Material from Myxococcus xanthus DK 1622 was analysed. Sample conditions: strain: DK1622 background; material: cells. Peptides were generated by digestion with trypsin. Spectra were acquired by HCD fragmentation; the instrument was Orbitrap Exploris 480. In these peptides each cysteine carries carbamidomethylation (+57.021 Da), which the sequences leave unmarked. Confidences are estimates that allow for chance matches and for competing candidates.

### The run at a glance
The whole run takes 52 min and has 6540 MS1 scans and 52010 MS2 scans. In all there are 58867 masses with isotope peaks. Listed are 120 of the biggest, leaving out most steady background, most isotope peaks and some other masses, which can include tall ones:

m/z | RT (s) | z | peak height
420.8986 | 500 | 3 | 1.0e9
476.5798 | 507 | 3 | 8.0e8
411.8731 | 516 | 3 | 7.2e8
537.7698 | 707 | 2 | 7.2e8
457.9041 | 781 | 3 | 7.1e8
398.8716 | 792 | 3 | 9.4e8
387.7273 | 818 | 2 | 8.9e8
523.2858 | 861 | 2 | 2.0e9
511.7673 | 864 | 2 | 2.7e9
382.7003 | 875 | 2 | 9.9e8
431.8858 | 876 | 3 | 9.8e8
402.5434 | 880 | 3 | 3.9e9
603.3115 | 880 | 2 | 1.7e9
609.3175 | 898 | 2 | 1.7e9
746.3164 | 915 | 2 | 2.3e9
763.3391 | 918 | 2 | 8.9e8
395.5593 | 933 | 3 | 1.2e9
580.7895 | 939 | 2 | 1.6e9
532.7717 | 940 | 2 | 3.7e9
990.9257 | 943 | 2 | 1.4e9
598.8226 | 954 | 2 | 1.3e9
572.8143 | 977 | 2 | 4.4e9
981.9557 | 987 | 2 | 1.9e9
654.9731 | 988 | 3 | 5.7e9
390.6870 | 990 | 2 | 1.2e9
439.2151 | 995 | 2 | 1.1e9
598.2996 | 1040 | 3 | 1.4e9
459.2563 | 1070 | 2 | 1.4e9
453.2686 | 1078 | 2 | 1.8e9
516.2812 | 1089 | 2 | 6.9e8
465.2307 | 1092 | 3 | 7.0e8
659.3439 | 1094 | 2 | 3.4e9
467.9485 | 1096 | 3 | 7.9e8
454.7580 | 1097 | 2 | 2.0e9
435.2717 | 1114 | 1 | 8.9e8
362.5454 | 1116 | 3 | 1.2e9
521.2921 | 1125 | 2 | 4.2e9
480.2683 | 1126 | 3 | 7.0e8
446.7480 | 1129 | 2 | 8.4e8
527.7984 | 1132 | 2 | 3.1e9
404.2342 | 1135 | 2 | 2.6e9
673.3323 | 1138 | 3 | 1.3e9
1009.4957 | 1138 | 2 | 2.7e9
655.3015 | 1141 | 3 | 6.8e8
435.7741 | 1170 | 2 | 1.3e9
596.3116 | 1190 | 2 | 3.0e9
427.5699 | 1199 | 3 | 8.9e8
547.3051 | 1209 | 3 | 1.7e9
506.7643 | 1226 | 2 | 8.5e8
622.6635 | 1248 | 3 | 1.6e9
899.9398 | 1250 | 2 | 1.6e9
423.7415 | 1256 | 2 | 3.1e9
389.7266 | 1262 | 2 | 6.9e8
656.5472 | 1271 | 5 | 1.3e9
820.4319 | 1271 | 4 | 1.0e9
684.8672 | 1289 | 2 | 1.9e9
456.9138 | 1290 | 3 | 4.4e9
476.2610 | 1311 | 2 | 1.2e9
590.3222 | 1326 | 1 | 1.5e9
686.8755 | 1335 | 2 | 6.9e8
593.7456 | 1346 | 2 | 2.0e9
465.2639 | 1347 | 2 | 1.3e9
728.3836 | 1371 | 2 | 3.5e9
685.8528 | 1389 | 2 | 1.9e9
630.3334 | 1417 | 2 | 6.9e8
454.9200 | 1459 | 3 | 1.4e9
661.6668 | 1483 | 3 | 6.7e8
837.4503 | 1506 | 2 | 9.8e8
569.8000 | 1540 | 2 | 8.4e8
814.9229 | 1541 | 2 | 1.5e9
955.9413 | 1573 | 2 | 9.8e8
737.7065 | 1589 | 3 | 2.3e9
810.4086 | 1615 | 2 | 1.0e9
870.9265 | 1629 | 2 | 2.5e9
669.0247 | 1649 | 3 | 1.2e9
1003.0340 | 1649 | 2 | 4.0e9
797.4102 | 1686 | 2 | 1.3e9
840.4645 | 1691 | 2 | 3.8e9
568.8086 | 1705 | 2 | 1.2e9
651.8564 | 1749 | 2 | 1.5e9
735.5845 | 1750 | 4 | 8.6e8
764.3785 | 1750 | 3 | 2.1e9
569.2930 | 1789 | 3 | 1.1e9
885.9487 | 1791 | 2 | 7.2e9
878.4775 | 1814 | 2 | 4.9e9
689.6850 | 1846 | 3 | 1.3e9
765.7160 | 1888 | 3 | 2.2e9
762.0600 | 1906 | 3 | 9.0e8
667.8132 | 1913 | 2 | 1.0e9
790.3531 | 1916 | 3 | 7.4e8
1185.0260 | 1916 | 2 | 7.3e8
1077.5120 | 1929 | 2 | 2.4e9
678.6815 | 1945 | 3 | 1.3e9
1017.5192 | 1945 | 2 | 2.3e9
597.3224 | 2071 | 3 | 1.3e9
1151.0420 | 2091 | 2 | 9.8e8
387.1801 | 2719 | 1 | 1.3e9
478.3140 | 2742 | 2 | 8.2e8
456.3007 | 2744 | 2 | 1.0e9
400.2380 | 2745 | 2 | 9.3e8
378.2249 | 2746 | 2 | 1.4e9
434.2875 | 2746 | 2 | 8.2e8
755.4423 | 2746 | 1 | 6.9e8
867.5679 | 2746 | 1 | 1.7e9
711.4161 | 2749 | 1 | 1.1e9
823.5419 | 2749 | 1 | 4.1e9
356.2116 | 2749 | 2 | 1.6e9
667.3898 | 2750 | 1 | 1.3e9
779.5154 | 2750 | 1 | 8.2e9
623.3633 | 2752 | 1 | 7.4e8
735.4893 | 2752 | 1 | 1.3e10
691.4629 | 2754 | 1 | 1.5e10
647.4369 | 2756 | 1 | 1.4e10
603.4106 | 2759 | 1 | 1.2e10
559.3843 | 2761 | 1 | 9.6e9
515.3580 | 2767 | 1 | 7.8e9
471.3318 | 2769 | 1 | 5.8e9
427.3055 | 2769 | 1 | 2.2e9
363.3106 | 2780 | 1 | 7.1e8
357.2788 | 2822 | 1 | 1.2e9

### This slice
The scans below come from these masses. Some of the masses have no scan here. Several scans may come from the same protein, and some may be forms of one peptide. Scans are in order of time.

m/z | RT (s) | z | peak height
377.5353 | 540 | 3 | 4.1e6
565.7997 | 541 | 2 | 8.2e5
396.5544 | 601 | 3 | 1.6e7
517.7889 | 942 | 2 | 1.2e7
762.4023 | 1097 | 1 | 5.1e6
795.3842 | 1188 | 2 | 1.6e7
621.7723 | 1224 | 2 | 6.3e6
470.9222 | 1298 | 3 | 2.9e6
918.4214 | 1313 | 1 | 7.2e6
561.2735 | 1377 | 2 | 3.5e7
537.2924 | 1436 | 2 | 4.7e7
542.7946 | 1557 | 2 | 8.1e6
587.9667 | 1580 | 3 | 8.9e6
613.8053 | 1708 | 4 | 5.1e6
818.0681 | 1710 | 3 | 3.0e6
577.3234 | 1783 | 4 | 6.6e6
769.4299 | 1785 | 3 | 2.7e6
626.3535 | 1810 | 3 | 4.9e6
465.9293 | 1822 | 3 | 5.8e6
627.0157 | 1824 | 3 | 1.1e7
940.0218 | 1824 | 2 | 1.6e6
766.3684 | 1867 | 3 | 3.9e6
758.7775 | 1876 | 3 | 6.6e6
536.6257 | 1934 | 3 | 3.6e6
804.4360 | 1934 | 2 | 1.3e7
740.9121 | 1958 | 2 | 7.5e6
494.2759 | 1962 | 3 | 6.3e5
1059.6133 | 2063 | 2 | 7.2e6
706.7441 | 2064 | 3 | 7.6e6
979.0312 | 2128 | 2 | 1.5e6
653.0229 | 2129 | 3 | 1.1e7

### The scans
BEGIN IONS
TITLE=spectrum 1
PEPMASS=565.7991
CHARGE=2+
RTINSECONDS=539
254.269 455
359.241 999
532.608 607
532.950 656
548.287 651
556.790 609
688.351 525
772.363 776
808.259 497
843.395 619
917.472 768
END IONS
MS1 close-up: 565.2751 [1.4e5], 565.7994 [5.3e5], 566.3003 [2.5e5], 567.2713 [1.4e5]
Leading candidate: GRAGTAEEALR
Assignment confidence: highly likely, 90%
Next best: none
Protein: Polyketide synthase type I (MXAN_4529, Q1D3S6)
Fragment matches:
359.241 → y3+
917.472 → y9+
772.363 → b8+
843.395 → b9+
556.790 → prec-H2O++

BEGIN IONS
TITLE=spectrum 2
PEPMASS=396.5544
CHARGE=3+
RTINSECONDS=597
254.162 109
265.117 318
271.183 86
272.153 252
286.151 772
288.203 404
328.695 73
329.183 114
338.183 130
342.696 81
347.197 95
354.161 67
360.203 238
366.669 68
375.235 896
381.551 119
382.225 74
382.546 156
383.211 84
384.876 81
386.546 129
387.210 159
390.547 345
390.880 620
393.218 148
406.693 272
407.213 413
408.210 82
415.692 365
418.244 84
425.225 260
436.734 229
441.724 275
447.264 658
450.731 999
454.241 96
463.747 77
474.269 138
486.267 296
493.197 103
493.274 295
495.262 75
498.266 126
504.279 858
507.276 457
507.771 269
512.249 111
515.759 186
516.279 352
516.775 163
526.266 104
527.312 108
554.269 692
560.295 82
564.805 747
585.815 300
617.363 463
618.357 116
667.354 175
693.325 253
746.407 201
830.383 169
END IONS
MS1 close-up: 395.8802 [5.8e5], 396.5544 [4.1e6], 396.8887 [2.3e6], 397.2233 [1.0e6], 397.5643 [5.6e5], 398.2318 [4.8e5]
Leading candidate: RREELESIR
Assignment confidence: about even, 50%
Next best: RREELESLR [about even, 50%]
Protein: Polyketide synthase type I (MXAN_4529, Q1D3S6)
Fragment matches under the best match:
288.203 → y2+
375.235 → y3+
504.279 → y4+
617.363 → y5+
746.407 → y6+
516.279 → y8++
286.151 → b4++
342.696 → b5++
407.213 → b6++
450.731 → b7++
507.276 → b8++
486.267 → y4-H2O+
507.771 → y8-NH3++
425.225 → b3-NH3+
554.269 → b4-NH3+
667.354 → b5-NH3+
441.724 → b7-H2O++
498.266 → b8-H2O++
390.547 → prec-H2O+++
390.880 → prec-NH3+++

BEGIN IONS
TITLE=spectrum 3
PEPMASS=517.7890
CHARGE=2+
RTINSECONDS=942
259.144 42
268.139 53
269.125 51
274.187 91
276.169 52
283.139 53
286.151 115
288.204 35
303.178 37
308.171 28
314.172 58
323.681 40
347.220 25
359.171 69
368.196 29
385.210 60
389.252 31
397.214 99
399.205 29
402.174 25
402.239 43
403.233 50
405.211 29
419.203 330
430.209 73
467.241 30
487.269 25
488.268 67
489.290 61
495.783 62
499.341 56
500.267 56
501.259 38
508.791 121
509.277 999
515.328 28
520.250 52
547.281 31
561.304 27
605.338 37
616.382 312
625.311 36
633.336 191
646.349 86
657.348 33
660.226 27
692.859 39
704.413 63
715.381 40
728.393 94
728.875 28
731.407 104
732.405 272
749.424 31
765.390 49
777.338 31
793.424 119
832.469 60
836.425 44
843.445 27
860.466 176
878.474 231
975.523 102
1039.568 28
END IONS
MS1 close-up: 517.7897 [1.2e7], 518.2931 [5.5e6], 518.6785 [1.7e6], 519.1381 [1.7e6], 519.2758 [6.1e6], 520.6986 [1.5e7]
Leading candidate: RFDTLVQR
Assignment confidence: almost certain, 99%
Next best: none
Protein: Polyketide synthase type I (MXAN_4529, Q1D3S6)
Fragment matches:
303.178 → y2+
515.328 → y4+
616.382 → y5+
731.407 → y6+
878.474 → y7+
419.203 → b3+
520.250 → b4+
633.336 → b5+
732.405 → b6+
860.466 → b7+
286.151 → y2-NH3+
402.174 → b3-NH3+
308.171 → b5-H2O++
715.381 → b6-NH3+
843.445 → b7-NH3+
605.338 → a5+
704.413 → a6+
832.469 → a7+
508.791 → prec-H2O++
509.277 → prec-NH3++

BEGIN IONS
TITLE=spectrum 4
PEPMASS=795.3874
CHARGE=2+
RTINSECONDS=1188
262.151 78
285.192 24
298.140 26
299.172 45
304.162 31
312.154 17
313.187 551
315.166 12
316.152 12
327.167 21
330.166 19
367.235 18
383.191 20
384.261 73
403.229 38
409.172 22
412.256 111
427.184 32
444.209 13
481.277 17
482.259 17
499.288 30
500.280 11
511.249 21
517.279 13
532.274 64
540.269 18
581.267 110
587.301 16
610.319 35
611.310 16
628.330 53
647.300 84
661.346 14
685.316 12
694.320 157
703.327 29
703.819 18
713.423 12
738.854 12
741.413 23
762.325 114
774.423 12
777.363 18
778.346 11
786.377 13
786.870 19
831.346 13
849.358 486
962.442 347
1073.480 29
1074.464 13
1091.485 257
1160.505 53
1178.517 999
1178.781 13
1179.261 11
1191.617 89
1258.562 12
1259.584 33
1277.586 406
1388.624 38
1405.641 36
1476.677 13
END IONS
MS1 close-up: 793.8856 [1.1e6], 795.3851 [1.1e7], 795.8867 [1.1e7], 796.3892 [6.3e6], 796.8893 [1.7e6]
Leading candidate: LAQVSELSDDEVER
Assignment confidence: almost certain, 99%
Next best: none
Protein: Polyketide synthase type I (MXAN_4529, Q1D3S6)
Fragment matches:
304.162 → y2+
403.229 → y3+
532.274 → y4+
647.300 → y5+
762.325 → y6+
849.358 → y7+
962.442 → y8+
1091.485 → y9+
1178.517 → y10+
1277.586 → y11+
1405.641 → y12+
703.327 → y12++
1476.677 → y13+
313.187 → b3+
412.256 → b4+
499.288 → b5+
628.330 → b6+
741.413 → b7+
831.346 → y7-H2O+
1073.480 → y9-H2O+
1074.464 → y9-NH3+
1160.505 → y10-H2O+
1259.584 → y11-H2O+
1388.624 → y12-NH3+
694.320 → y12-H2O++
481.277 → b5-H2O+
482.259 → b5-NH3+
610.319 → b6-H2O+
611.310 → b6-NH3+
285.192 → a3+
384.261 → a4+
713.423 → a7+
786.377 → prec-H2O++
786.870 → prec-NH3++
298.140 → int(VSE-H2O)
299.172 → int(AQV)
312.154 → int(SEL-H2O)
315.166 → int(QVS)
316.152 → int(VSE)
330.166 → int(SEL)
444.209 → int(QVSE)

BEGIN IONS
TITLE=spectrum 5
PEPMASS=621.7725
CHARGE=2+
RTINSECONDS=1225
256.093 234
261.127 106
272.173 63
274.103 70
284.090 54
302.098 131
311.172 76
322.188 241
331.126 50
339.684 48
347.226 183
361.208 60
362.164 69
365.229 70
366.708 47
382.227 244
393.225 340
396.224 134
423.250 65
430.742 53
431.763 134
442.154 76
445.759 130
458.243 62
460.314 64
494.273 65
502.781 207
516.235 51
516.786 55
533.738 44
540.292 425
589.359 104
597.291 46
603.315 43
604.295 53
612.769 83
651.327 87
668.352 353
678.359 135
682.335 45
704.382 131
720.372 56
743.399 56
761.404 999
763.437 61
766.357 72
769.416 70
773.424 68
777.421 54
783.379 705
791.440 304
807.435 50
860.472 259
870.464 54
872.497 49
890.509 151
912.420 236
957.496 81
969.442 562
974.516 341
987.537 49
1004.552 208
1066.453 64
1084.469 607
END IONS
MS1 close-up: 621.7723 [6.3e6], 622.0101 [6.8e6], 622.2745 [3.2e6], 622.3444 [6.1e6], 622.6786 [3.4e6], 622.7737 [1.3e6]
Leading candidate: GTDGEDQFAFR
Assignment confidence: almost certain, 99%
Next best: none
Protein: Polyketide synthase type I (MXAN_4529, Q1D3S6)
Fragment matches:
322.188 → y2+
393.225 → y3+
540.292 → y4+
668.352 → y5+
783.379 → y6+
912.420 → y7+
969.442 → y8+
1084.469 → y9+
274.103 → b3+
331.126 → b4+
651.327 → y5-NH3+
766.357 → y6-NH3+
1066.453 → y9-H2O+
533.738 → y9-H2O++
256.093 → b3-H2O+
442.154 → b5-H2O+
612.769 → prec-H2O++
284.090 → int(DGE-H2O)
302.098 → int(DGE)

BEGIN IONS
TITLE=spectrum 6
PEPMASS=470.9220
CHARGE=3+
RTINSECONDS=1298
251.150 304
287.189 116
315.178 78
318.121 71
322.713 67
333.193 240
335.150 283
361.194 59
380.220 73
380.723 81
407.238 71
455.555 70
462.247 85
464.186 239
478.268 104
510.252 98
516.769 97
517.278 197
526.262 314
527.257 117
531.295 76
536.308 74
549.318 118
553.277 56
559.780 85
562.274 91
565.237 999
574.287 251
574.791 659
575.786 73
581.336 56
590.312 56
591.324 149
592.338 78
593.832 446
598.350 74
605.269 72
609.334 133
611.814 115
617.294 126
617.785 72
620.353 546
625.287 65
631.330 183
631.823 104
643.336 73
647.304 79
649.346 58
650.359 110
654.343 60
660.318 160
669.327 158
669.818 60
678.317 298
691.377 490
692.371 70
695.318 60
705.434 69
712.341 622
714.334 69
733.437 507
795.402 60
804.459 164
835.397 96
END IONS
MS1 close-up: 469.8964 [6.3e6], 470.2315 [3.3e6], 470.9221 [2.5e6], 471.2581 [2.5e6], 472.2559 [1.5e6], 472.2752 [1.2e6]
Leading candidate: GVIHAAALITECR
Assignment confidence: almost certain, 99%
Next best: none
Protein: Polyketide synthase type I (MXAN_4529, Q1D3S6)
Fragment matches:
335.150 → y2+
464.186 → y3+
565.237 → y4+
678.317 → y5+
407.238 → b4+
478.268 → b5+
549.318 → b6+
620.353 → b7+
733.437 → b8+
318.121 → y2-NH3+
660.318 → y5-H2O+
531.295 → b6-H2O+
705.434 → a8+

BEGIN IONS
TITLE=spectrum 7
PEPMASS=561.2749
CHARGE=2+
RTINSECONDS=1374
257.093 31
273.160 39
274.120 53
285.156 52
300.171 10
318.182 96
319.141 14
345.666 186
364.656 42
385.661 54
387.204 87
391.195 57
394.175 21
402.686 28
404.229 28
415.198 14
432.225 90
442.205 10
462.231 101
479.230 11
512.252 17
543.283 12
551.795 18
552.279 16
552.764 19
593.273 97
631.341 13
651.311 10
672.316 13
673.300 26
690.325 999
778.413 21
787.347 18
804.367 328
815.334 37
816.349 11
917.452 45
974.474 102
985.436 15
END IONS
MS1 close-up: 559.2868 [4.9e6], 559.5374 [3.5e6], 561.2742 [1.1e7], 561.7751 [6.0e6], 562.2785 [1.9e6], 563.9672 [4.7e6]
Leading candidate: FGLNPMASER
Assignment confidence: almost certain, 99%
Next best: none
Protein: Polyketide synthase type I (MXAN_4529, Q1D3S6)
Fragment matches:
391.195 → y3+
462.231 → y4+
593.273 → y5+
690.325 → y6+
345.666 → y6++
804.367 → y7+
402.686 → y7++
917.452 → y8+
974.474 → y9+
318.182 → b3+
432.225 → b4+
672.316 → y6-H2O+
673.300 → y6-NH3+
787.347 → y7-NH3+
394.175 → y7-NH3++
479.230 → y9-NH3++
300.171 → b3-H2O+
415.198 → b4-NH3+
512.252 → b5-NH3+
404.229 → a4+
552.764 → prec-NH3++
285.156 → int(GLN)

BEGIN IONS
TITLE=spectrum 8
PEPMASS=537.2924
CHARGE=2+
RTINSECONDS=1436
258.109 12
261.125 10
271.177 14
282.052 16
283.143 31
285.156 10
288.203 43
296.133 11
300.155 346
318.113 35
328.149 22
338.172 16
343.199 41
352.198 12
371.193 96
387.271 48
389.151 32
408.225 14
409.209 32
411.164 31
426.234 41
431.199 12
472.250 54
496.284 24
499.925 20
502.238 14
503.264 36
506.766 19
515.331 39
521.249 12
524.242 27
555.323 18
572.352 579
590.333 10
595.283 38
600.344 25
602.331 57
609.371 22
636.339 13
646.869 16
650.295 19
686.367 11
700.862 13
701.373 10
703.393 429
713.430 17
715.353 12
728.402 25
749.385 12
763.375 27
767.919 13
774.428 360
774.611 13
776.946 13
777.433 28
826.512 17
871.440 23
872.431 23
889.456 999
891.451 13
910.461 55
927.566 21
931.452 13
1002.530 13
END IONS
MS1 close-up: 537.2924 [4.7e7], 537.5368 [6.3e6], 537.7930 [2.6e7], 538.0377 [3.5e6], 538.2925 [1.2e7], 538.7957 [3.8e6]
Leading candidate: ALDAMGQVLR
Assignment confidence: almost certain, 99%
Next best: none
Protein: Polyketide synthase type I (MXAN_4529, Q1D3S6)
Fragment matches:
288.203 → y2+
387.271 → y3+
515.331 → y4+
572.352 → y5+
703.393 → y6+
352.198 → y6++
774.428 → y7+
889.456 → y8+
300.155 → b3+
371.193 → b4+
502.238 → b5+
271.177 → y2-NH3+
555.323 → y5-NH3+
686.367 → y6-NH3+
871.440 → y8-H2O+
872.431 → y8-NH3+
343.199 → a4+
285.156 → int(GQV)
318.113 → int(DAM)
431.199 → int(LDAM)
Likely also present: SHADLAPYIDHTLLKPEAR, charge 4, m/z 537.53; its peaks: b3+ 296.133, b4+ 411.164, y4+ 472.250, b6+ 595.283, y5+ 600.344, y6+ 713.430, y7+ 826.512, y8+ 927.566

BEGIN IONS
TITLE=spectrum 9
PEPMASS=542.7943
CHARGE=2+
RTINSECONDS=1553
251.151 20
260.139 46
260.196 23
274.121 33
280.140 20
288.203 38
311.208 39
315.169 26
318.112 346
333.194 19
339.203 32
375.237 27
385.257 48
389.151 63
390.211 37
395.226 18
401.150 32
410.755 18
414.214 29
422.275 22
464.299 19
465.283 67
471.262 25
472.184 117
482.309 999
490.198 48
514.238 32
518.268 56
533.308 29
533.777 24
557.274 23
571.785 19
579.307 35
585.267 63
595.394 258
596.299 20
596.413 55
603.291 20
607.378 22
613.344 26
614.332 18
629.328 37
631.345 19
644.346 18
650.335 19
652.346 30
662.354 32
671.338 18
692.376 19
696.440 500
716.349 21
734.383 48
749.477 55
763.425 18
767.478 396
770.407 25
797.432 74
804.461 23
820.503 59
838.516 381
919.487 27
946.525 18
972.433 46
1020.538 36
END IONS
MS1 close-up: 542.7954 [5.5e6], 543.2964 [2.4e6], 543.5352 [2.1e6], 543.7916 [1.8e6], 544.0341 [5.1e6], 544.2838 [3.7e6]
Leading candidate: DMAATLPPLR
Assignment confidence: almost certain, 99%
Next best: none
Protein: Polyketide synthase type I (MXAN_4529, Q1D3S6)
Fragment matches:
288.203 → y2+
385.257 → y3+
482.309 → y4+
595.394 → y5+
696.440 → y6+
767.478 → y7+
838.516 → y8+
318.112 → b3+
389.151 → b4+
490.198 → b5+
464.299 → y4-H2O+
465.283 → y4-NH3+
375.237 → y7-H2O++
820.503 → y8-H2O+
410.755 → y8-H2O++
472.184 → b5-H2O+
585.267 → b6-H2O+
274.121 → int(MAA)

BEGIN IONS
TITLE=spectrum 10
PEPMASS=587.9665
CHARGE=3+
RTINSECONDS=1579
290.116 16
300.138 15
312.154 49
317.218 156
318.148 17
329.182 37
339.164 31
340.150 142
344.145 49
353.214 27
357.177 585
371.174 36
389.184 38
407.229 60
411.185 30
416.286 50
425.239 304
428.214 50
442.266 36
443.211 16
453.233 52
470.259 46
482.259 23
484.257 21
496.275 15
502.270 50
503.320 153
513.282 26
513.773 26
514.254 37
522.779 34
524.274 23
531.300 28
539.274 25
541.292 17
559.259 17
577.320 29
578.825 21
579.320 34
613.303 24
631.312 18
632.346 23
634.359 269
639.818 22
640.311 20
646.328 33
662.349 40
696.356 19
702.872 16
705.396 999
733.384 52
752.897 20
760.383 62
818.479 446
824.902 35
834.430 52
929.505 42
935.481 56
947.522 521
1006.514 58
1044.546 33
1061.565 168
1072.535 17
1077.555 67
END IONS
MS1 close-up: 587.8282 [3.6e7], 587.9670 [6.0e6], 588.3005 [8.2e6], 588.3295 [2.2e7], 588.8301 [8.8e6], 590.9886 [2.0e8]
Leading candidate: LEDLDVAATTAMMRPK
Assignment confidence: highly likely, 90%
Next best: none
Protein: Polyketide synthase type I (MXAN_4529, Q1D3S6)
Fragment matches:
531.300 → y4+
662.349 → y5+
733.384 → y6+
834.430 → y7+
935.481 → y8+
1006.514 → y9+
1077.555 → y10+
539.274 → y10++
646.328 → y12++
702.872 → y13++
760.383 → y14++
824.902 → y15++
340.150 → b3-H2O+
453.233 → b4-H2O+
Likely also present: LNEIAMSVIGK, charge 2, m/z 587.83; its peaks: y3+ 317.218, b3+ 357.177, y4+ 416.286, b4+ 470.259, y5+ 503.320, y6+ 634.359, y7+ 705.396, y8+ 818.479, y9+ 947.522, y10+ 1061.565

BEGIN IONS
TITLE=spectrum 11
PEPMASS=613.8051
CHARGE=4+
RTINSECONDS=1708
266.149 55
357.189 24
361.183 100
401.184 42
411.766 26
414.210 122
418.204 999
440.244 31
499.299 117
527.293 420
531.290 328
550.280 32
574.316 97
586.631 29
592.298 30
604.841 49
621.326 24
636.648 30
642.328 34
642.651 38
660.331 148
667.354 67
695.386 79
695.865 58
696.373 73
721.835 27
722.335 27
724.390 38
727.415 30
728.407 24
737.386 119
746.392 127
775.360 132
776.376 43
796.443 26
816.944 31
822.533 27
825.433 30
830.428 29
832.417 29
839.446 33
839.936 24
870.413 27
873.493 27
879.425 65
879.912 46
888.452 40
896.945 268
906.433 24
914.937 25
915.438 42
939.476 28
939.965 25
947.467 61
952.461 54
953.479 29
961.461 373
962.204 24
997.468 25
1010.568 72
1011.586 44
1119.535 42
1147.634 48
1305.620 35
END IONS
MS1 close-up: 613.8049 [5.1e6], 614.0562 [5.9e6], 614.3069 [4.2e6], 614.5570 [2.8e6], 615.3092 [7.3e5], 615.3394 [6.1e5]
Leading candidate: RAEGLPATTIHWGTWDEIGGER
Assignment confidence: almost certain, 99%
Next best: none
Protein: Polyketide synthase type I (MXAN_4529, Q1D3S6)
Fragment matches:
361.183 → y3+
418.204 → y4+
531.290 → y5+
266.149 → y5++
660.331 → y6+
775.360 → y7+
721.835 → y12++
879.425 → y15++
914.937 → y16++
642.651 → y17+++
357.189 → b3+
414.210 → b4+
527.293 → b5+
695.386 → b7+
796.443 → b8+
1010.568 → b10+
1147.634 → b11+
574.316 → b11++
667.354 → b12++
695.865 → b13++
746.392 → b14++
896.945 → b16++
961.461 → b17++
401.184 → y4-NH3+
642.328 → y6-H2O+
870.413 → y15-H2O++
906.433 → y16-NH3++
440.244 → b9-H2O++
737.386 → b14-H2O++
830.428 → b15-H2O++
952.461 → b17-H2O++
499.299 → a5+
696.373 → b13++ M+1
722.335 → y12++ M+1
915.438 → y16++ M+1

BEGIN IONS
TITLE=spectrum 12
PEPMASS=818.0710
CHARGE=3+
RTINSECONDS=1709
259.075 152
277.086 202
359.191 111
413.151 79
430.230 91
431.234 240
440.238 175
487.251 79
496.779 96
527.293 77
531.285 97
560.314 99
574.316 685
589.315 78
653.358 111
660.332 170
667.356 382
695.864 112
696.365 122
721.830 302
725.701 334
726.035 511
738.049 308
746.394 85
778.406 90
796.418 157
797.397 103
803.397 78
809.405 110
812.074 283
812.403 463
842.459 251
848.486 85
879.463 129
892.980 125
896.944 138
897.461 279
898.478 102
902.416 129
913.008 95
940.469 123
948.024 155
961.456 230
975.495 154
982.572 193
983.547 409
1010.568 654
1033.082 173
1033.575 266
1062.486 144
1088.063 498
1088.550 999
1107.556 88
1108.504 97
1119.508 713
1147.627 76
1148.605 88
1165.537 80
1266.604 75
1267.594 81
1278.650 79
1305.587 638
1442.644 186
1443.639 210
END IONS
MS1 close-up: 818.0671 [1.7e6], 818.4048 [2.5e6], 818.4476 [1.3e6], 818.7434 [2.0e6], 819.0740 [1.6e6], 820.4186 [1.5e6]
The same neutral mass as scan 11, at another charge and at about the same time. The peaks in common include that scan's b11++, b12++, b13++, b14++, b16++, y5+, y6+ and y12++.
Leading candidate: RAEGLPATTIHWGTWDEIGGER
Assignment confidence: highly likely, 90%
Next best: none
Protein: Polyketide synthase type I (MXAN_4529, Q1D3S6)
Fragment matches:
531.285 → y5+
660.332 → y6+
1062.486 → y9+
1119.508 → y10+
1305.587 → y11+
1442.644 → y12+
721.830 → y12++
527.293 → b5+
1010.568 → b10+
1147.627 → b11+
574.316 → b11++
667.356 → b12++
695.864 → b13++
746.394 → b14++
896.944 → b16++
879.463 → b9-H2O+
440.238 → b9-H2O++
496.779 → b10-H2O++
982.572 → a10+
812.074 → prec-H2O+++
812.403 → prec-NH3+++
696.365 → b13++ M+1
1443.639 → y12+ M+1

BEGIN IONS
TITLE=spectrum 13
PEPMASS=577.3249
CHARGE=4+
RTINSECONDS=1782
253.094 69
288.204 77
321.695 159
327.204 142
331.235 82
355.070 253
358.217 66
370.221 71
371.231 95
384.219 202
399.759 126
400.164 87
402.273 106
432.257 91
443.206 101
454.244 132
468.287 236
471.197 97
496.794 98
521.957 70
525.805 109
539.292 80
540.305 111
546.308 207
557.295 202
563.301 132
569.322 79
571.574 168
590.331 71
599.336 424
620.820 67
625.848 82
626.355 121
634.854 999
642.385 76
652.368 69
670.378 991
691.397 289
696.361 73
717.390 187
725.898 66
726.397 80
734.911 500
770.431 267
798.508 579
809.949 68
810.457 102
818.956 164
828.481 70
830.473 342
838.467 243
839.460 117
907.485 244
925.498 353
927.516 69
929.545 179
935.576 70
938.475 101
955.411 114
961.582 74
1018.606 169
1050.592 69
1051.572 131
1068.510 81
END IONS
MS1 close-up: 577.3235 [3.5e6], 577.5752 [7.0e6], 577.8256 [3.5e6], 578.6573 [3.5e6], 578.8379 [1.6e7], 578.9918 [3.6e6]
Leading candidate: GLEKELPASLAFDHPTVVALAK
Assignment confidence: almost certain, 99%
Next best: none
Protein: Polyketide synthase type I (MXAN_4529, Q1D3S6)
Fragment matches:
331.235 → y3+
402.273 → y4+
798.508 → y8+
399.759 → y8++
935.576 → y9+
468.287 → y9++
1050.592 → y10+
525.805 → y10++
599.336 → y11++
634.854 → y12++
691.397 → y13++
734.911 → y14++
770.431 → y15++
818.956 → y16++
546.308 → y16+++
557.295 → b5+
670.378 → b6+
384.219 → b7++
838.467 → b8+
925.498 → b9+
590.331 → y11-H2O++
625.848 → y12-H2O++
726.397 → y14-NH3++
809.949 → y16-H2O++
652.368 → b6-H2O+
907.485 → b9-H2O+
454.244 → b9-H2O++
642.385 → a6+
253.094 → int(DH)
371.231 → int(LEK)
400.164 → int(FDH)
471.197 → int(AFDH)
626.355 → y12-H2O++ M+1
810.457 → y16-H2O++ M+1

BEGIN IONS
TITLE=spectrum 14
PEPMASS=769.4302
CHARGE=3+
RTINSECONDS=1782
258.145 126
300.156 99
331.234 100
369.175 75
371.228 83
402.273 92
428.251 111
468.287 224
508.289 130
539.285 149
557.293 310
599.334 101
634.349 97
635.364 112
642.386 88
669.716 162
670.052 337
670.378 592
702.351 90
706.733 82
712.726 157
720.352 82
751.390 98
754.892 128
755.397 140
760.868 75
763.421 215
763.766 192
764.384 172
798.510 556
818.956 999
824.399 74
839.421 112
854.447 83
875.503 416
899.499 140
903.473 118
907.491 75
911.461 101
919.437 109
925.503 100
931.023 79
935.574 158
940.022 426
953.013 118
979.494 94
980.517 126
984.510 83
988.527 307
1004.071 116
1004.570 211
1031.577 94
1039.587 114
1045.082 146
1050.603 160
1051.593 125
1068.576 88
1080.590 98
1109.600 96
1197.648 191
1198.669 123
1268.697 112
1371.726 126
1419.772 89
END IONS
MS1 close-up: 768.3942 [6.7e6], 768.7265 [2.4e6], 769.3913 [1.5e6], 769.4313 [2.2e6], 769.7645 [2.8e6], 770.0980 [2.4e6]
Same neutral mass as scan 13, in a different charge state and at about the same time. Recurring here: that scan's y3+, y4+, y8+, y9+, y9++, y10+, y11++ and y16++.
Leading candidate: GLEKELPASLAFDHPTVVALAK
Assignment confidence: almost certain, 99%
Next best: none
Protein: Polyketide synthase type I (MXAN_4529, Q1D3S6)
Fragment matches:
331.234 → y3+
402.273 → y4+
798.510 → y8+
935.574 → y9+
468.287 → y9++
1050.603 → y10+
1197.648 → y11+
599.334 → y11++
1268.697 → y12+
818.956 → y16++
875.503 → y17++
940.022 → y18++
1004.071 → y19++
669.716 → y19+++
1068.576 → y20++
712.726 → y20+++
300.156 → b3+
428.251 → b4+
557.293 → b5+
670.378 → b6+
925.503 → b9+
1371.726 → b13+
754.892 → b14++
903.473 → b17++
953.013 → b18++
988.527 → b19++
1045.082 → b20++
1080.590 → b21++
931.023 → y18-H2O++
539.285 → b5-H2O+
907.491 → b9-H2O+
642.386 → a6+
763.421 → prec-H2O+++
763.766 → prec-NH3+++
258.145 → int(EK)
371.228 → int(LEK)
670.052 → y19+++ M+1
755.397 → b14++ M+1
1004.570 → y19++ M+1

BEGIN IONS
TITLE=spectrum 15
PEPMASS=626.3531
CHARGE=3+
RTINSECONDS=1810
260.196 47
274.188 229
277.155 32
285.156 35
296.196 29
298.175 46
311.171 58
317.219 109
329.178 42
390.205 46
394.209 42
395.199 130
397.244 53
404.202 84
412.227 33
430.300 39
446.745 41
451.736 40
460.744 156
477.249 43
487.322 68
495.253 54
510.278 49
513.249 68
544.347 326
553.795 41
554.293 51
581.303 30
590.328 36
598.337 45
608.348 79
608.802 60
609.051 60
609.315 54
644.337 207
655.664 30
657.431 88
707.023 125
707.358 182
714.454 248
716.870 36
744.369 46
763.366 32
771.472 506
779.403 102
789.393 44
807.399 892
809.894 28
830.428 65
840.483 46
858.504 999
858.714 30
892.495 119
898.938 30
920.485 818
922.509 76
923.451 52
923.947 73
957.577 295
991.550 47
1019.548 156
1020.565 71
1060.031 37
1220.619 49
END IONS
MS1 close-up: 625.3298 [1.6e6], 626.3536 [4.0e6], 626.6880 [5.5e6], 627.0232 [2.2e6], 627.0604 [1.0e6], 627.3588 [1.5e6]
Leading candidate: LRSDATYLVSGGLGGLGLK
Assignment confidence: almost certain, 99%
Next best: none
Protein: Polyketide synthase type I (MXAN_4529, Q1D3S6)
Fragment matches:
260.196 → y2+
317.219 → y3+
430.300 → y4+
487.322 → y5+
544.347 → y6+
657.431 → y7+
714.454 → y8+
771.472 → y9+
858.504 → y10+
957.577 → y11+
644.337 → b6+
807.399 → b7+
404.202 → b7++
920.485 → b8+
460.744 → b8++
1019.548 → b9+
510.278 → b9++
553.795 → b10++
1220.619 → b12+
840.483 → y10-H2O+
608.348 → y13-H2O++
789.393 → b7-H2O+
395.199 → b7-H2O++
451.736 → b8-H2O++
779.403 → a7+
892.495 → a8+
277.155 → int(YL)
285.156 → int(GGLG)
554.293 → b10++ M+1

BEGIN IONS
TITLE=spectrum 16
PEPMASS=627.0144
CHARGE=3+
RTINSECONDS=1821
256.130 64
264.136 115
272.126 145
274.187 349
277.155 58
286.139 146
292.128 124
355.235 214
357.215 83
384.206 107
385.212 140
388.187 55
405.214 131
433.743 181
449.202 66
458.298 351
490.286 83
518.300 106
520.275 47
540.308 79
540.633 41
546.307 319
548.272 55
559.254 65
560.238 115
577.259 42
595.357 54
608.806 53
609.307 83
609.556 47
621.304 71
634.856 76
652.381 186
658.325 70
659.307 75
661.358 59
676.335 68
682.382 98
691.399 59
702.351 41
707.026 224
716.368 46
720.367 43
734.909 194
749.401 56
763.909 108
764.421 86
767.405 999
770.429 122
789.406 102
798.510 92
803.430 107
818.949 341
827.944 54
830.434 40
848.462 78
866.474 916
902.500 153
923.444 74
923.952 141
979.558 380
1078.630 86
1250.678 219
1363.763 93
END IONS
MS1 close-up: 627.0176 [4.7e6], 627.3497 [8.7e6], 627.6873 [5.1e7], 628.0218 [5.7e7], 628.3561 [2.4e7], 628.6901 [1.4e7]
Against scan 13, this peptide measures about 427.25 Da lighter. Shared peaks include that scan's y8+, y12++, y13++, y14++, y15++, y16++ and y16+++.
Leading candidate: ELPASLAFDHPTVVALAK
Assignment confidence: highly likely, 90%
Next best: none
Protein: Polyketide synthase type I (MXAN_4529, Q1D3S6)
Fragment matches:
798.510 → y8+
634.856 → y12++
691.399 → y13++
734.909 → y14++
770.429 → y15++
818.949 → y16++
546.307 → y16+++
682.382 → b7+
1250.678 → y12-H2O+
1363.763 → y13-H2O+
Likely also present: LLQYLGDVIVNGHPTIK, charge 3, m/z 627.36; its peaks: b3+ 355.235, y4+ 458.298, b4+ 518.300, y5+ 595.357, y6+ 652.381, b7+ 803.430, b8+ 902.500

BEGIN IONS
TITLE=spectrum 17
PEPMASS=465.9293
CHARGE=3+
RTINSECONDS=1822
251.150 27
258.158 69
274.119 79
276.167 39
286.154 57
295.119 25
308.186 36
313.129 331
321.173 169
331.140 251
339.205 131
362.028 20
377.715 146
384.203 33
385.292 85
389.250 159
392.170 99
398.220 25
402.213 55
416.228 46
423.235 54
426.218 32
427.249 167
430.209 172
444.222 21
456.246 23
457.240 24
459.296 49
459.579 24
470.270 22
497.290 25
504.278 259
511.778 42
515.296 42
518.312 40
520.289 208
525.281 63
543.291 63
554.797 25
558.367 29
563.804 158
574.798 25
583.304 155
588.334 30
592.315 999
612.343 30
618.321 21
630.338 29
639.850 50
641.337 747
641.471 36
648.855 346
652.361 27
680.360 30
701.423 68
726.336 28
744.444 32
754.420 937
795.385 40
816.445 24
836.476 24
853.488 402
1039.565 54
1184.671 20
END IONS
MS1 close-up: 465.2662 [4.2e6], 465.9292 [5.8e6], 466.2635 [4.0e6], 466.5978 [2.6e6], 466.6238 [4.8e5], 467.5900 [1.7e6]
Leading candidate: VLGSWVLHDLTR
Assignment confidence: almost certain, 99%
Next best: none
Protein: Polyketide synthase type I (MXAN_4529, Q1D3S6)
Fragment matches:
276.167 → y2+
389.250 → y3+
504.278 → y4+
641.337 → y5+
321.173 → y5++
754.420 → y6+
377.715 → y6++
853.488 → y7+
427.249 → y7++
1039.565 → y8+
520.289 → y8++
563.804 → y9++
592.315 → y10++
648.855 → y11++
543.291 → b5+
258.158 → y2-H2O+
511.778 → y8-NH3++
554.797 → y9-H2O++
583.304 → y10-H2O++
639.850 → y11-H2O++
339.205 → b4-H2O+
525.281 → b5-H2O+
515.296 → a5+
251.150 → int(LH)
274.119 → int(SW)
286.154 → int(WV)
313.129 → int(GSW-H2O)
331.140 → int(GSW)
430.209 → int(GSWV)
444.222 → int(LGSW)

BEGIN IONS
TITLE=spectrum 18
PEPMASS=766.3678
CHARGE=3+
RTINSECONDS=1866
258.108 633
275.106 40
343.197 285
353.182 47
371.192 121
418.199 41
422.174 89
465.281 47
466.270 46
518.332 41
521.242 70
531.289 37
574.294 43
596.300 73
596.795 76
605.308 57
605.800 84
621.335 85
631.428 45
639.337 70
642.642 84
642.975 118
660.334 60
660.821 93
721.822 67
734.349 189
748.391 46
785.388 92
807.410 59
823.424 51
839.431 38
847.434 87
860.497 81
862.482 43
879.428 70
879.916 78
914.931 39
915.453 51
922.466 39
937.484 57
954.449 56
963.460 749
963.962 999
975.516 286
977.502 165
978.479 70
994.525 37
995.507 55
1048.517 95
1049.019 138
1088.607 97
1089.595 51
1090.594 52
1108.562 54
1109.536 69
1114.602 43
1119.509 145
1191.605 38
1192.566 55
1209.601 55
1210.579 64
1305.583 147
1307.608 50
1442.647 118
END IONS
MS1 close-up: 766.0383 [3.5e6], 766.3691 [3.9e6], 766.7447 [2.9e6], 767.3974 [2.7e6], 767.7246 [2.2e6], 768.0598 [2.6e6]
Leading candidate: AEGLPATTIHWGTWDEIGGER as its M+1 isotope
Assignment confidence: highly likely, 90%
Next best: none
Protein: Polyketide synthase type I (MXAN_4529, Q1D3S6)
Fragment matches:
418.199 → y4+
531.289 → y5+
660.334 → y6+
1119.509 → y10+
1305.583 → y11+
1442.647 → y12+
721.822 → y12++
879.428 → y15++
914.931 → y16++
963.460 → y17++
1048.517 → y19++
258.108 → b3+
371.192 → b4+
954.449 → y17-H2O++
353.182 → b4-H2O+
343.197 → a4+
621.335 → int(PATTIH)
963.962 → y17++ M+1
1049.019 → y19++ M+1

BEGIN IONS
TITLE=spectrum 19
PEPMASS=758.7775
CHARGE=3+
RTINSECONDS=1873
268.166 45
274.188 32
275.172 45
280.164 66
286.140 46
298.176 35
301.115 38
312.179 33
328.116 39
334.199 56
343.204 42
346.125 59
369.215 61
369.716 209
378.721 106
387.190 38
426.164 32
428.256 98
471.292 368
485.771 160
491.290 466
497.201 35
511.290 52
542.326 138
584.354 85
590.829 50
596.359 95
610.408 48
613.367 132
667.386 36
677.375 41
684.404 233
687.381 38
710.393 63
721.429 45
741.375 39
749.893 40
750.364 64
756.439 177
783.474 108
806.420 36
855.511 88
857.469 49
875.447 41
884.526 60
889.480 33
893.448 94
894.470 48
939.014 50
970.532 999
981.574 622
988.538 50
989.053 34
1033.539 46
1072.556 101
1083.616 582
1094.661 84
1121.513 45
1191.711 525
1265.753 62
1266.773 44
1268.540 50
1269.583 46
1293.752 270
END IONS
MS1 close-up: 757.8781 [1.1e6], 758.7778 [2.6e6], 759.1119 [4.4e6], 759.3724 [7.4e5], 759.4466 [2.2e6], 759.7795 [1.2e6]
Leading candidate: RLAGSVTAVDIPLPTVAAAPVQK
Assignment confidence: almost certain, 99%
Next best: none
Protein: Polyketide synthase type I (MXAN_4529, Q1D3S6)
Fragment matches:
275.172 → y2+
471.292 → y4+
542.326 → y5+
613.367 → y6+
684.404 → y7+
783.474 → y8+
884.526 → y9+
981.574 → y10+
491.290 → y10++
1094.661 → y11+
1191.711 → y12+
596.359 → y12++
584.354 → b6+
343.204 → b7++
756.439 → b8+
378.721 → b8++
855.511 → b9+
428.256 → b9++
970.532 → b10+
485.771 → b10++
1083.616 → b11+
1293.752 → b13+
667.386 → b7-H2O+
334.199 → b7-H2O++
369.716 → b8-H2O++
1265.753 → a13+
268.166 → int(APV)
280.164 → int(PTV-H2O)
286.140 → int(AVD)
298.176 → int(PTV)
369.215 → int(PTVA)
387.190 → int(TAVD)
511.290 → int(PTVAAA)

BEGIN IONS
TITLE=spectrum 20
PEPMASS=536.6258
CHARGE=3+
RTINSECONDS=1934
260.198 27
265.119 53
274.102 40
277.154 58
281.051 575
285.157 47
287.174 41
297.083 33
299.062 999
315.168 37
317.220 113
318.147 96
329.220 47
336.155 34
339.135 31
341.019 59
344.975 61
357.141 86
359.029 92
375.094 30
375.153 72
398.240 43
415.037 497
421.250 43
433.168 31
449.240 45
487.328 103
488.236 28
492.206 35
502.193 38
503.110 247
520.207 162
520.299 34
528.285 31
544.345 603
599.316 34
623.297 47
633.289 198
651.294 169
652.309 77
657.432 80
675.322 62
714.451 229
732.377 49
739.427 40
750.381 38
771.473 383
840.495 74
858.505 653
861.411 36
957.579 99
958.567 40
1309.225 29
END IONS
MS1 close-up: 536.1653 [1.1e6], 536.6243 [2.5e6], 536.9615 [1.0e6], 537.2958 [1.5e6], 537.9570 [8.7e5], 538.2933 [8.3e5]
Compared with scan 15, the neutral mass is about 269.18 Da lighter. Recurring here: that scan's y3+, y5+, y6+, y7+, y8+, y9+, y10+ and y11+. Shifted by that mass: scan 15's b6+ to 375.153 (b4+ here), b8+ to 651.294 (b6+ here), b9+ to 750.381 (b7+ here).
Leading candidate: SDATYLVSGGLGGLGLK
Assignment confidence: almost certain, 99%
Next best: none
Protein: Polyketide synthase type I (MXAN_4529, Q1D3S6)
Fragment matches:
260.198 → y2+
317.220 → y3+
487.328 → y5+
544.345 → y6+
657.432 → y7+
329.220 → y7++
714.451 → y8+
771.473 → y9+
858.505 → y10+
957.579 → y11+
274.102 → b3+
375.153 → b4+
651.294 → b6+
750.381 → b7+
840.495 → y10-H2O+
421.250 → y10-NH3++
357.141 → b4-H2O+
520.207 → b5-H2O+
633.289 → b6-H2O+
265.119 → int(TY)
277.154 → int(YL)
285.157 → int(GGLG)
315.168 → int(SGGL)
318.147 → int(ATY-H2O)
336.155 → int(ATY)
449.240 → int(ATYL)

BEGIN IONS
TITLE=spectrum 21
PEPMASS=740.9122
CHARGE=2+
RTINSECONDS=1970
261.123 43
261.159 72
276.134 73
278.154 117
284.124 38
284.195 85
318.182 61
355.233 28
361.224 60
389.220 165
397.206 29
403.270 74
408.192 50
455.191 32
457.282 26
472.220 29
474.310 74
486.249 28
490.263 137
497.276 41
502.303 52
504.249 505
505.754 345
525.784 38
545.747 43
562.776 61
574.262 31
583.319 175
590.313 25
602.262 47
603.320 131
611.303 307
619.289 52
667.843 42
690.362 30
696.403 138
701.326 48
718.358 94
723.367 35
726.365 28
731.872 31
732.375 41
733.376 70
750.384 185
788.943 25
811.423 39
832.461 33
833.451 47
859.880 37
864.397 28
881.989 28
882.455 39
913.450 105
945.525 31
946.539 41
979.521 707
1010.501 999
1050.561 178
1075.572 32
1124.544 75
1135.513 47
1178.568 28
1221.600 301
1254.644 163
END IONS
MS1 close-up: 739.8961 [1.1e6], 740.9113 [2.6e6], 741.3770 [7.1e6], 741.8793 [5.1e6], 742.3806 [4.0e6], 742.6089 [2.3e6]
Leading candidate: ILGFAPADLPPVDR
Assignment confidence: almost certain, 99%
Next best: none
Protein: Polyketide synthase type I (MXAN_4529, Q1D3S6)
Fragment matches:
389.220 → y3+
583.319 → y5+
696.403 → y6+
811.423 → y7+
882.455 → y8+
979.521 → y9+
490.263 → y9++
1050.561 → y10+
525.784 → y10++
1254.644 → y12+
284.195 → b3+
502.303 → b5+
590.313 → y11-H2O++
474.310 → a5+
276.134 → int(GFA)
284.124 → int(PAD)
318.182 → int(LGF)
397.206 → int(PADL)
Likely also present: FLPNPYFVPEMK, charge 2, m/z 741.38; its peaks: b2+ 261.159, y2+ 278.154, y4+ 504.249, y5+ 603.320, b6+ 732.375, y6+ 750.384, y7+ 913.450, y8+ 1010.501, y9+ 1124.544, y10+ 1221.600

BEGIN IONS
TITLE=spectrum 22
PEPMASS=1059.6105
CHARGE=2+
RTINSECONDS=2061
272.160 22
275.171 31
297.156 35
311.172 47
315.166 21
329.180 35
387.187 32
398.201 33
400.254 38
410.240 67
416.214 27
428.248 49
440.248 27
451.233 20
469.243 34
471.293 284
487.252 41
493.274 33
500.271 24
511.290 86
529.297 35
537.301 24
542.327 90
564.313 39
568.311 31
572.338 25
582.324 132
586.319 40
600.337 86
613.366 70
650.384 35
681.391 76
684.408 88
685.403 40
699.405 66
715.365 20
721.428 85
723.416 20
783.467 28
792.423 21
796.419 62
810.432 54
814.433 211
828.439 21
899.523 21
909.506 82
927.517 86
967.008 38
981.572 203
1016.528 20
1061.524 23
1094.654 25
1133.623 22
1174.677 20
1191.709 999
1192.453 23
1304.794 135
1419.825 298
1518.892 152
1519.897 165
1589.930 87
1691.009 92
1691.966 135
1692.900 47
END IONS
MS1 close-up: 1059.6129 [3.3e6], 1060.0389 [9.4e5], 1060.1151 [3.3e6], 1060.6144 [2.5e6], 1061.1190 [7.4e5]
Relative to scan 19, the neutral mass is about 156.10 Da lighter. The peaks in common include scan 19's y4+, y5+, y6+, y7+, y8+, y10+, y11+ and y12+. Shifted by that mass: scan 19's b6+ to 428.248 (b5+ here), b8+ to 600.337 (b7+ here), b9+ to 699.405 (b8+ here), b10+ to 814.433 (b9+ here), b11+ to 927.517 (b10+ here).
Leading candidate: LAGSVTAVDIPLPTVAAAPVQK
Assignment confidence: almost certain, 99%
Next best: none
Protein: Polyketide synthase type I (MXAN_4529, Q1D3S6)
Fragment matches:
275.171 → y2+
471.293 → y4+
542.327 → y5+
613.366 → y6+
684.408 → y7+
783.467 → y8+
981.572 → y10+
1094.654 → y11+
1191.709 → y12+
1304.794 → y13+
1419.825 → y14+
1518.892 → y15+
1589.930 → y16+
329.180 → b4+
428.248 → b5+
529.297 → b6+
600.337 → b7+
699.405 → b8+
814.433 → b9+
927.517 → b10+
1174.677 → y12-NH3+
311.172 → b4-H2O+
410.240 → b5-H2O+
511.290 → b6-H2O+
582.324 → b7-H2O+
681.391 → b8-H2O+
796.419 → b9-H2O+
909.506 → b10-H2O+
400.254 → a5+
572.338 → a7+
899.523 → a10+
272.160 → int(VTA)
315.166 → int(AGSV)
387.187 → int(TAVD)
440.248 → int(PTVAA)
1519.897 → y15+ M+1

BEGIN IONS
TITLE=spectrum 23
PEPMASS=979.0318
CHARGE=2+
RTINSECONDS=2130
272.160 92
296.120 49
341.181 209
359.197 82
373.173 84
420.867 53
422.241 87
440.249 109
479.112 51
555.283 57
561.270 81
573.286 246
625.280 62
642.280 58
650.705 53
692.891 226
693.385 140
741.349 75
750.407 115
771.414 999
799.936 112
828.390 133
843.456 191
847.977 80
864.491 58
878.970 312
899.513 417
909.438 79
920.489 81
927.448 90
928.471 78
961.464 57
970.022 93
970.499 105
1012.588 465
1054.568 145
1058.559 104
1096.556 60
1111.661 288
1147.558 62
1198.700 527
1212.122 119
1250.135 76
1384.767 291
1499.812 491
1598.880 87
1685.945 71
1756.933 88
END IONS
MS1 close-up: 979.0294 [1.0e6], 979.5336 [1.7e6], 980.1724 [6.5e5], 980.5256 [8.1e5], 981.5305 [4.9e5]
Leading candidate: TVASVDWSVLKPIWEAR
Assignment confidence: almost certain, 99%
Next best: none
Protein: Polyketide synthase type I (MXAN_4529, Q1D3S6)
Fragment matches:
561.270 → y4+
771.414 → y6+
899.513 → y7+
1012.588 → y8+
1111.661 → y9+
1198.700 → y10+
1384.767 → y11+
692.891 → y11++
1499.812 → y12+
750.407 → y12++
1598.880 → y13+
799.936 → y13++
843.456 → y14++
1756.933 → y15+
878.970 → y15++
272.160 → b3+
359.197 → b4+
573.286 → b6+
1058.559 → b10+
341.181 → b4-H2O+
440.249 → b5-H2O+
555.283 → b6-H2O+
741.349 → b7-H2O+
828.390 → b8-H2O+
927.448 → b9-H2O+
970.022 → prec-H2O++
970.499 → prec-NH3++
373.173 → int(ASVD)

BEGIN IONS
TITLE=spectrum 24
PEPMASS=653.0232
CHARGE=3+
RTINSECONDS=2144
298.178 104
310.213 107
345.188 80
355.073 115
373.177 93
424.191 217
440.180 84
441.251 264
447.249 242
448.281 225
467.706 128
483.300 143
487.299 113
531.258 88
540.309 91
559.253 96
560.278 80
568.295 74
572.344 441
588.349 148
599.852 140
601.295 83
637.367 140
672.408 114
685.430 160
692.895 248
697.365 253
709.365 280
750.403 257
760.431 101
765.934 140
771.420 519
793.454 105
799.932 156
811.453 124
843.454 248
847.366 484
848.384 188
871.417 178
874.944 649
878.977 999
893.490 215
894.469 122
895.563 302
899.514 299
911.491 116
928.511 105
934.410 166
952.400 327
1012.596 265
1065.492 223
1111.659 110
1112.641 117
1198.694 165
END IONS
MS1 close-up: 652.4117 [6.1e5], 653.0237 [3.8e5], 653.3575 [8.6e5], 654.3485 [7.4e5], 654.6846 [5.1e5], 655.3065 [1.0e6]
Same neutral mass as scan 23, in a different charge state and at about the same time. Recurring here: that scan's y8+, y9+, y10+, y11++, y12++, y13++, y14++ and y15++.
Leading candidate: TVASVDWSVLKPIWEAR
Assignment confidence: almost certain, 99%
Next best: none
Protein: Polyketide synthase type I (MXAN_4529, Q1D3S6)
Fragment matches:
771.420 → y6+
899.514 → y7+
1012.596 → y8+
1111.659 → y9+
1198.694 → y10+
599.852 → y10++
692.895 → y11++
750.403 → y12++
799.932 → y13++
843.454 → y14++
878.977 → y15++
928.511 → y16++
441.251 → y7-H2O++

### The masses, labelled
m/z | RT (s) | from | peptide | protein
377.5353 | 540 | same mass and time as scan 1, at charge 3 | GRAGTAEEALR | Polyketide synthase type I (Q1D3S6)
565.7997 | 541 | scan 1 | GRAGTAEEALR | Polyketide synthase type I (Q1D3S6)
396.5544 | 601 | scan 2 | RREELESIR (I or L uncertain) | Polyketide synthase type I (Q1D3S6)
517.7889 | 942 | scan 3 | RFDTLVQR | Polyketide synthase type I (Q1D3S6)
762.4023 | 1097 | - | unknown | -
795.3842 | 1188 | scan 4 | LAQVSELSDDEVER | Polyketide synthase type I (Q1D3S6)
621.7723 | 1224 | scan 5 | GTDGEDQFAFR | Polyketide synthase type I (Q1D3S6)
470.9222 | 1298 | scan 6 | GVIHAAALITECR | Polyketide synthase type I (Q1D3S6)
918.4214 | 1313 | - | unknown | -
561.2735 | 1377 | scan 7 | FGLNPMASER | Polyketide synthase type I (Q1D3S6)
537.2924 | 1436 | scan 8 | ALDAMGQVLR | Polyketide synthase type I (Q1D3S6)
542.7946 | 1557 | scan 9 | DMAATLPPLR | Polyketide synthase type I (Q1D3S6)
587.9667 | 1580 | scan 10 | LEDLDVAATTAMMRPK | Polyketide synthase type I (Q1D3S6)
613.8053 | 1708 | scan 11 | RAEGLPATTIHWGTWDEIGGER | Polyketide synthase type I (Q1D3S6)
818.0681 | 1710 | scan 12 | RAEGLPATTIHWGTWDEIGGER | Polyketide synthase type I (Q1D3S6)
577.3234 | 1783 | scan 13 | GLEKELPASLAFDHPTVVALAK | Polyketide synthase type I (Q1D3S6)
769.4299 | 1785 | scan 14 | GLEKELPASLAFDHPTVVALAK | Polyketide synthase type I (Q1D3S6)
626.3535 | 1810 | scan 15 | LRSDATYLVSGGLGGLGLK | Polyketide synthase type I (Q1D3S6)
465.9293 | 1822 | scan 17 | VLGSWVLHDLTR | Polyketide synthase type I (Q1D3S6)
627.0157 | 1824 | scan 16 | ELPASLAFDHPTVVALAK | Polyketide synthase type I (Q1D3S6)
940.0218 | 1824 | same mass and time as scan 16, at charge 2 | ELPASLAFDHPTVVALAK | Polyketide synthase type I (Q1D3S6)
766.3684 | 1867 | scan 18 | AEGLPATTIHWGTWDEIGGER as its M+1 isotope | Polyketide synthase type I (Q1D3S6)
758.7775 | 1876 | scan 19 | RLAGSVTAVDIPLPTVAAAPVQK | Polyketide synthase type I (Q1D3S6)
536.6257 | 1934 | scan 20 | SDATYLVSGGLGGLGLK | Polyketide synthase type I (Q1D3S6)
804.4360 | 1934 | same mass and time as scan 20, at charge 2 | SDATYLVSGGLGGLGLK | Polyketide synthase type I (Q1D3S6)
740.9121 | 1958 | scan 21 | ILGFAPADLPPVDR | Polyketide synthase type I (Q1D3S6)
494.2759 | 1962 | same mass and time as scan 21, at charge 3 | ILGFAPADLPPVDR | Polyketide synthase type I (Q1D3S6)
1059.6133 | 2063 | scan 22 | LAGSVTAVDIPLPTVAAAPVQK | Polyketide synthase type I (Q1D3S6)
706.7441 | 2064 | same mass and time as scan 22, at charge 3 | LAGSVTAVDIPLPTVAAAPVQK | Polyketide synthase type I (Q1D3S6)
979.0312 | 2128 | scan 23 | TVASVDWSVLKPIWEAR | Polyketide synthase type I (Q1D3S6)
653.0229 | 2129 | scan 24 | TVASVDWSVLKPIWEAR | Polyketide synthase type I (Q1D3S6)

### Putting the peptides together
- Scans 1, 2, 3, 4, 5, 6, 7, 8, 9, 10, 11, 12, 13, 14, 15, 16, 17, 18, 19, 20, 21, 22, 23 and 24: 21 peptides of Polyketide synthase type I (MXAN_4529, Q1D3S6). These scans cover residues 1416-1426, 1438-1467, 1499-1507, 1532-1582, 1622-1643, 1653-1672, 1679-1695, 1733-1740, 1748-1761, 1783-1827 and 1842-1855 of its 1862 residues.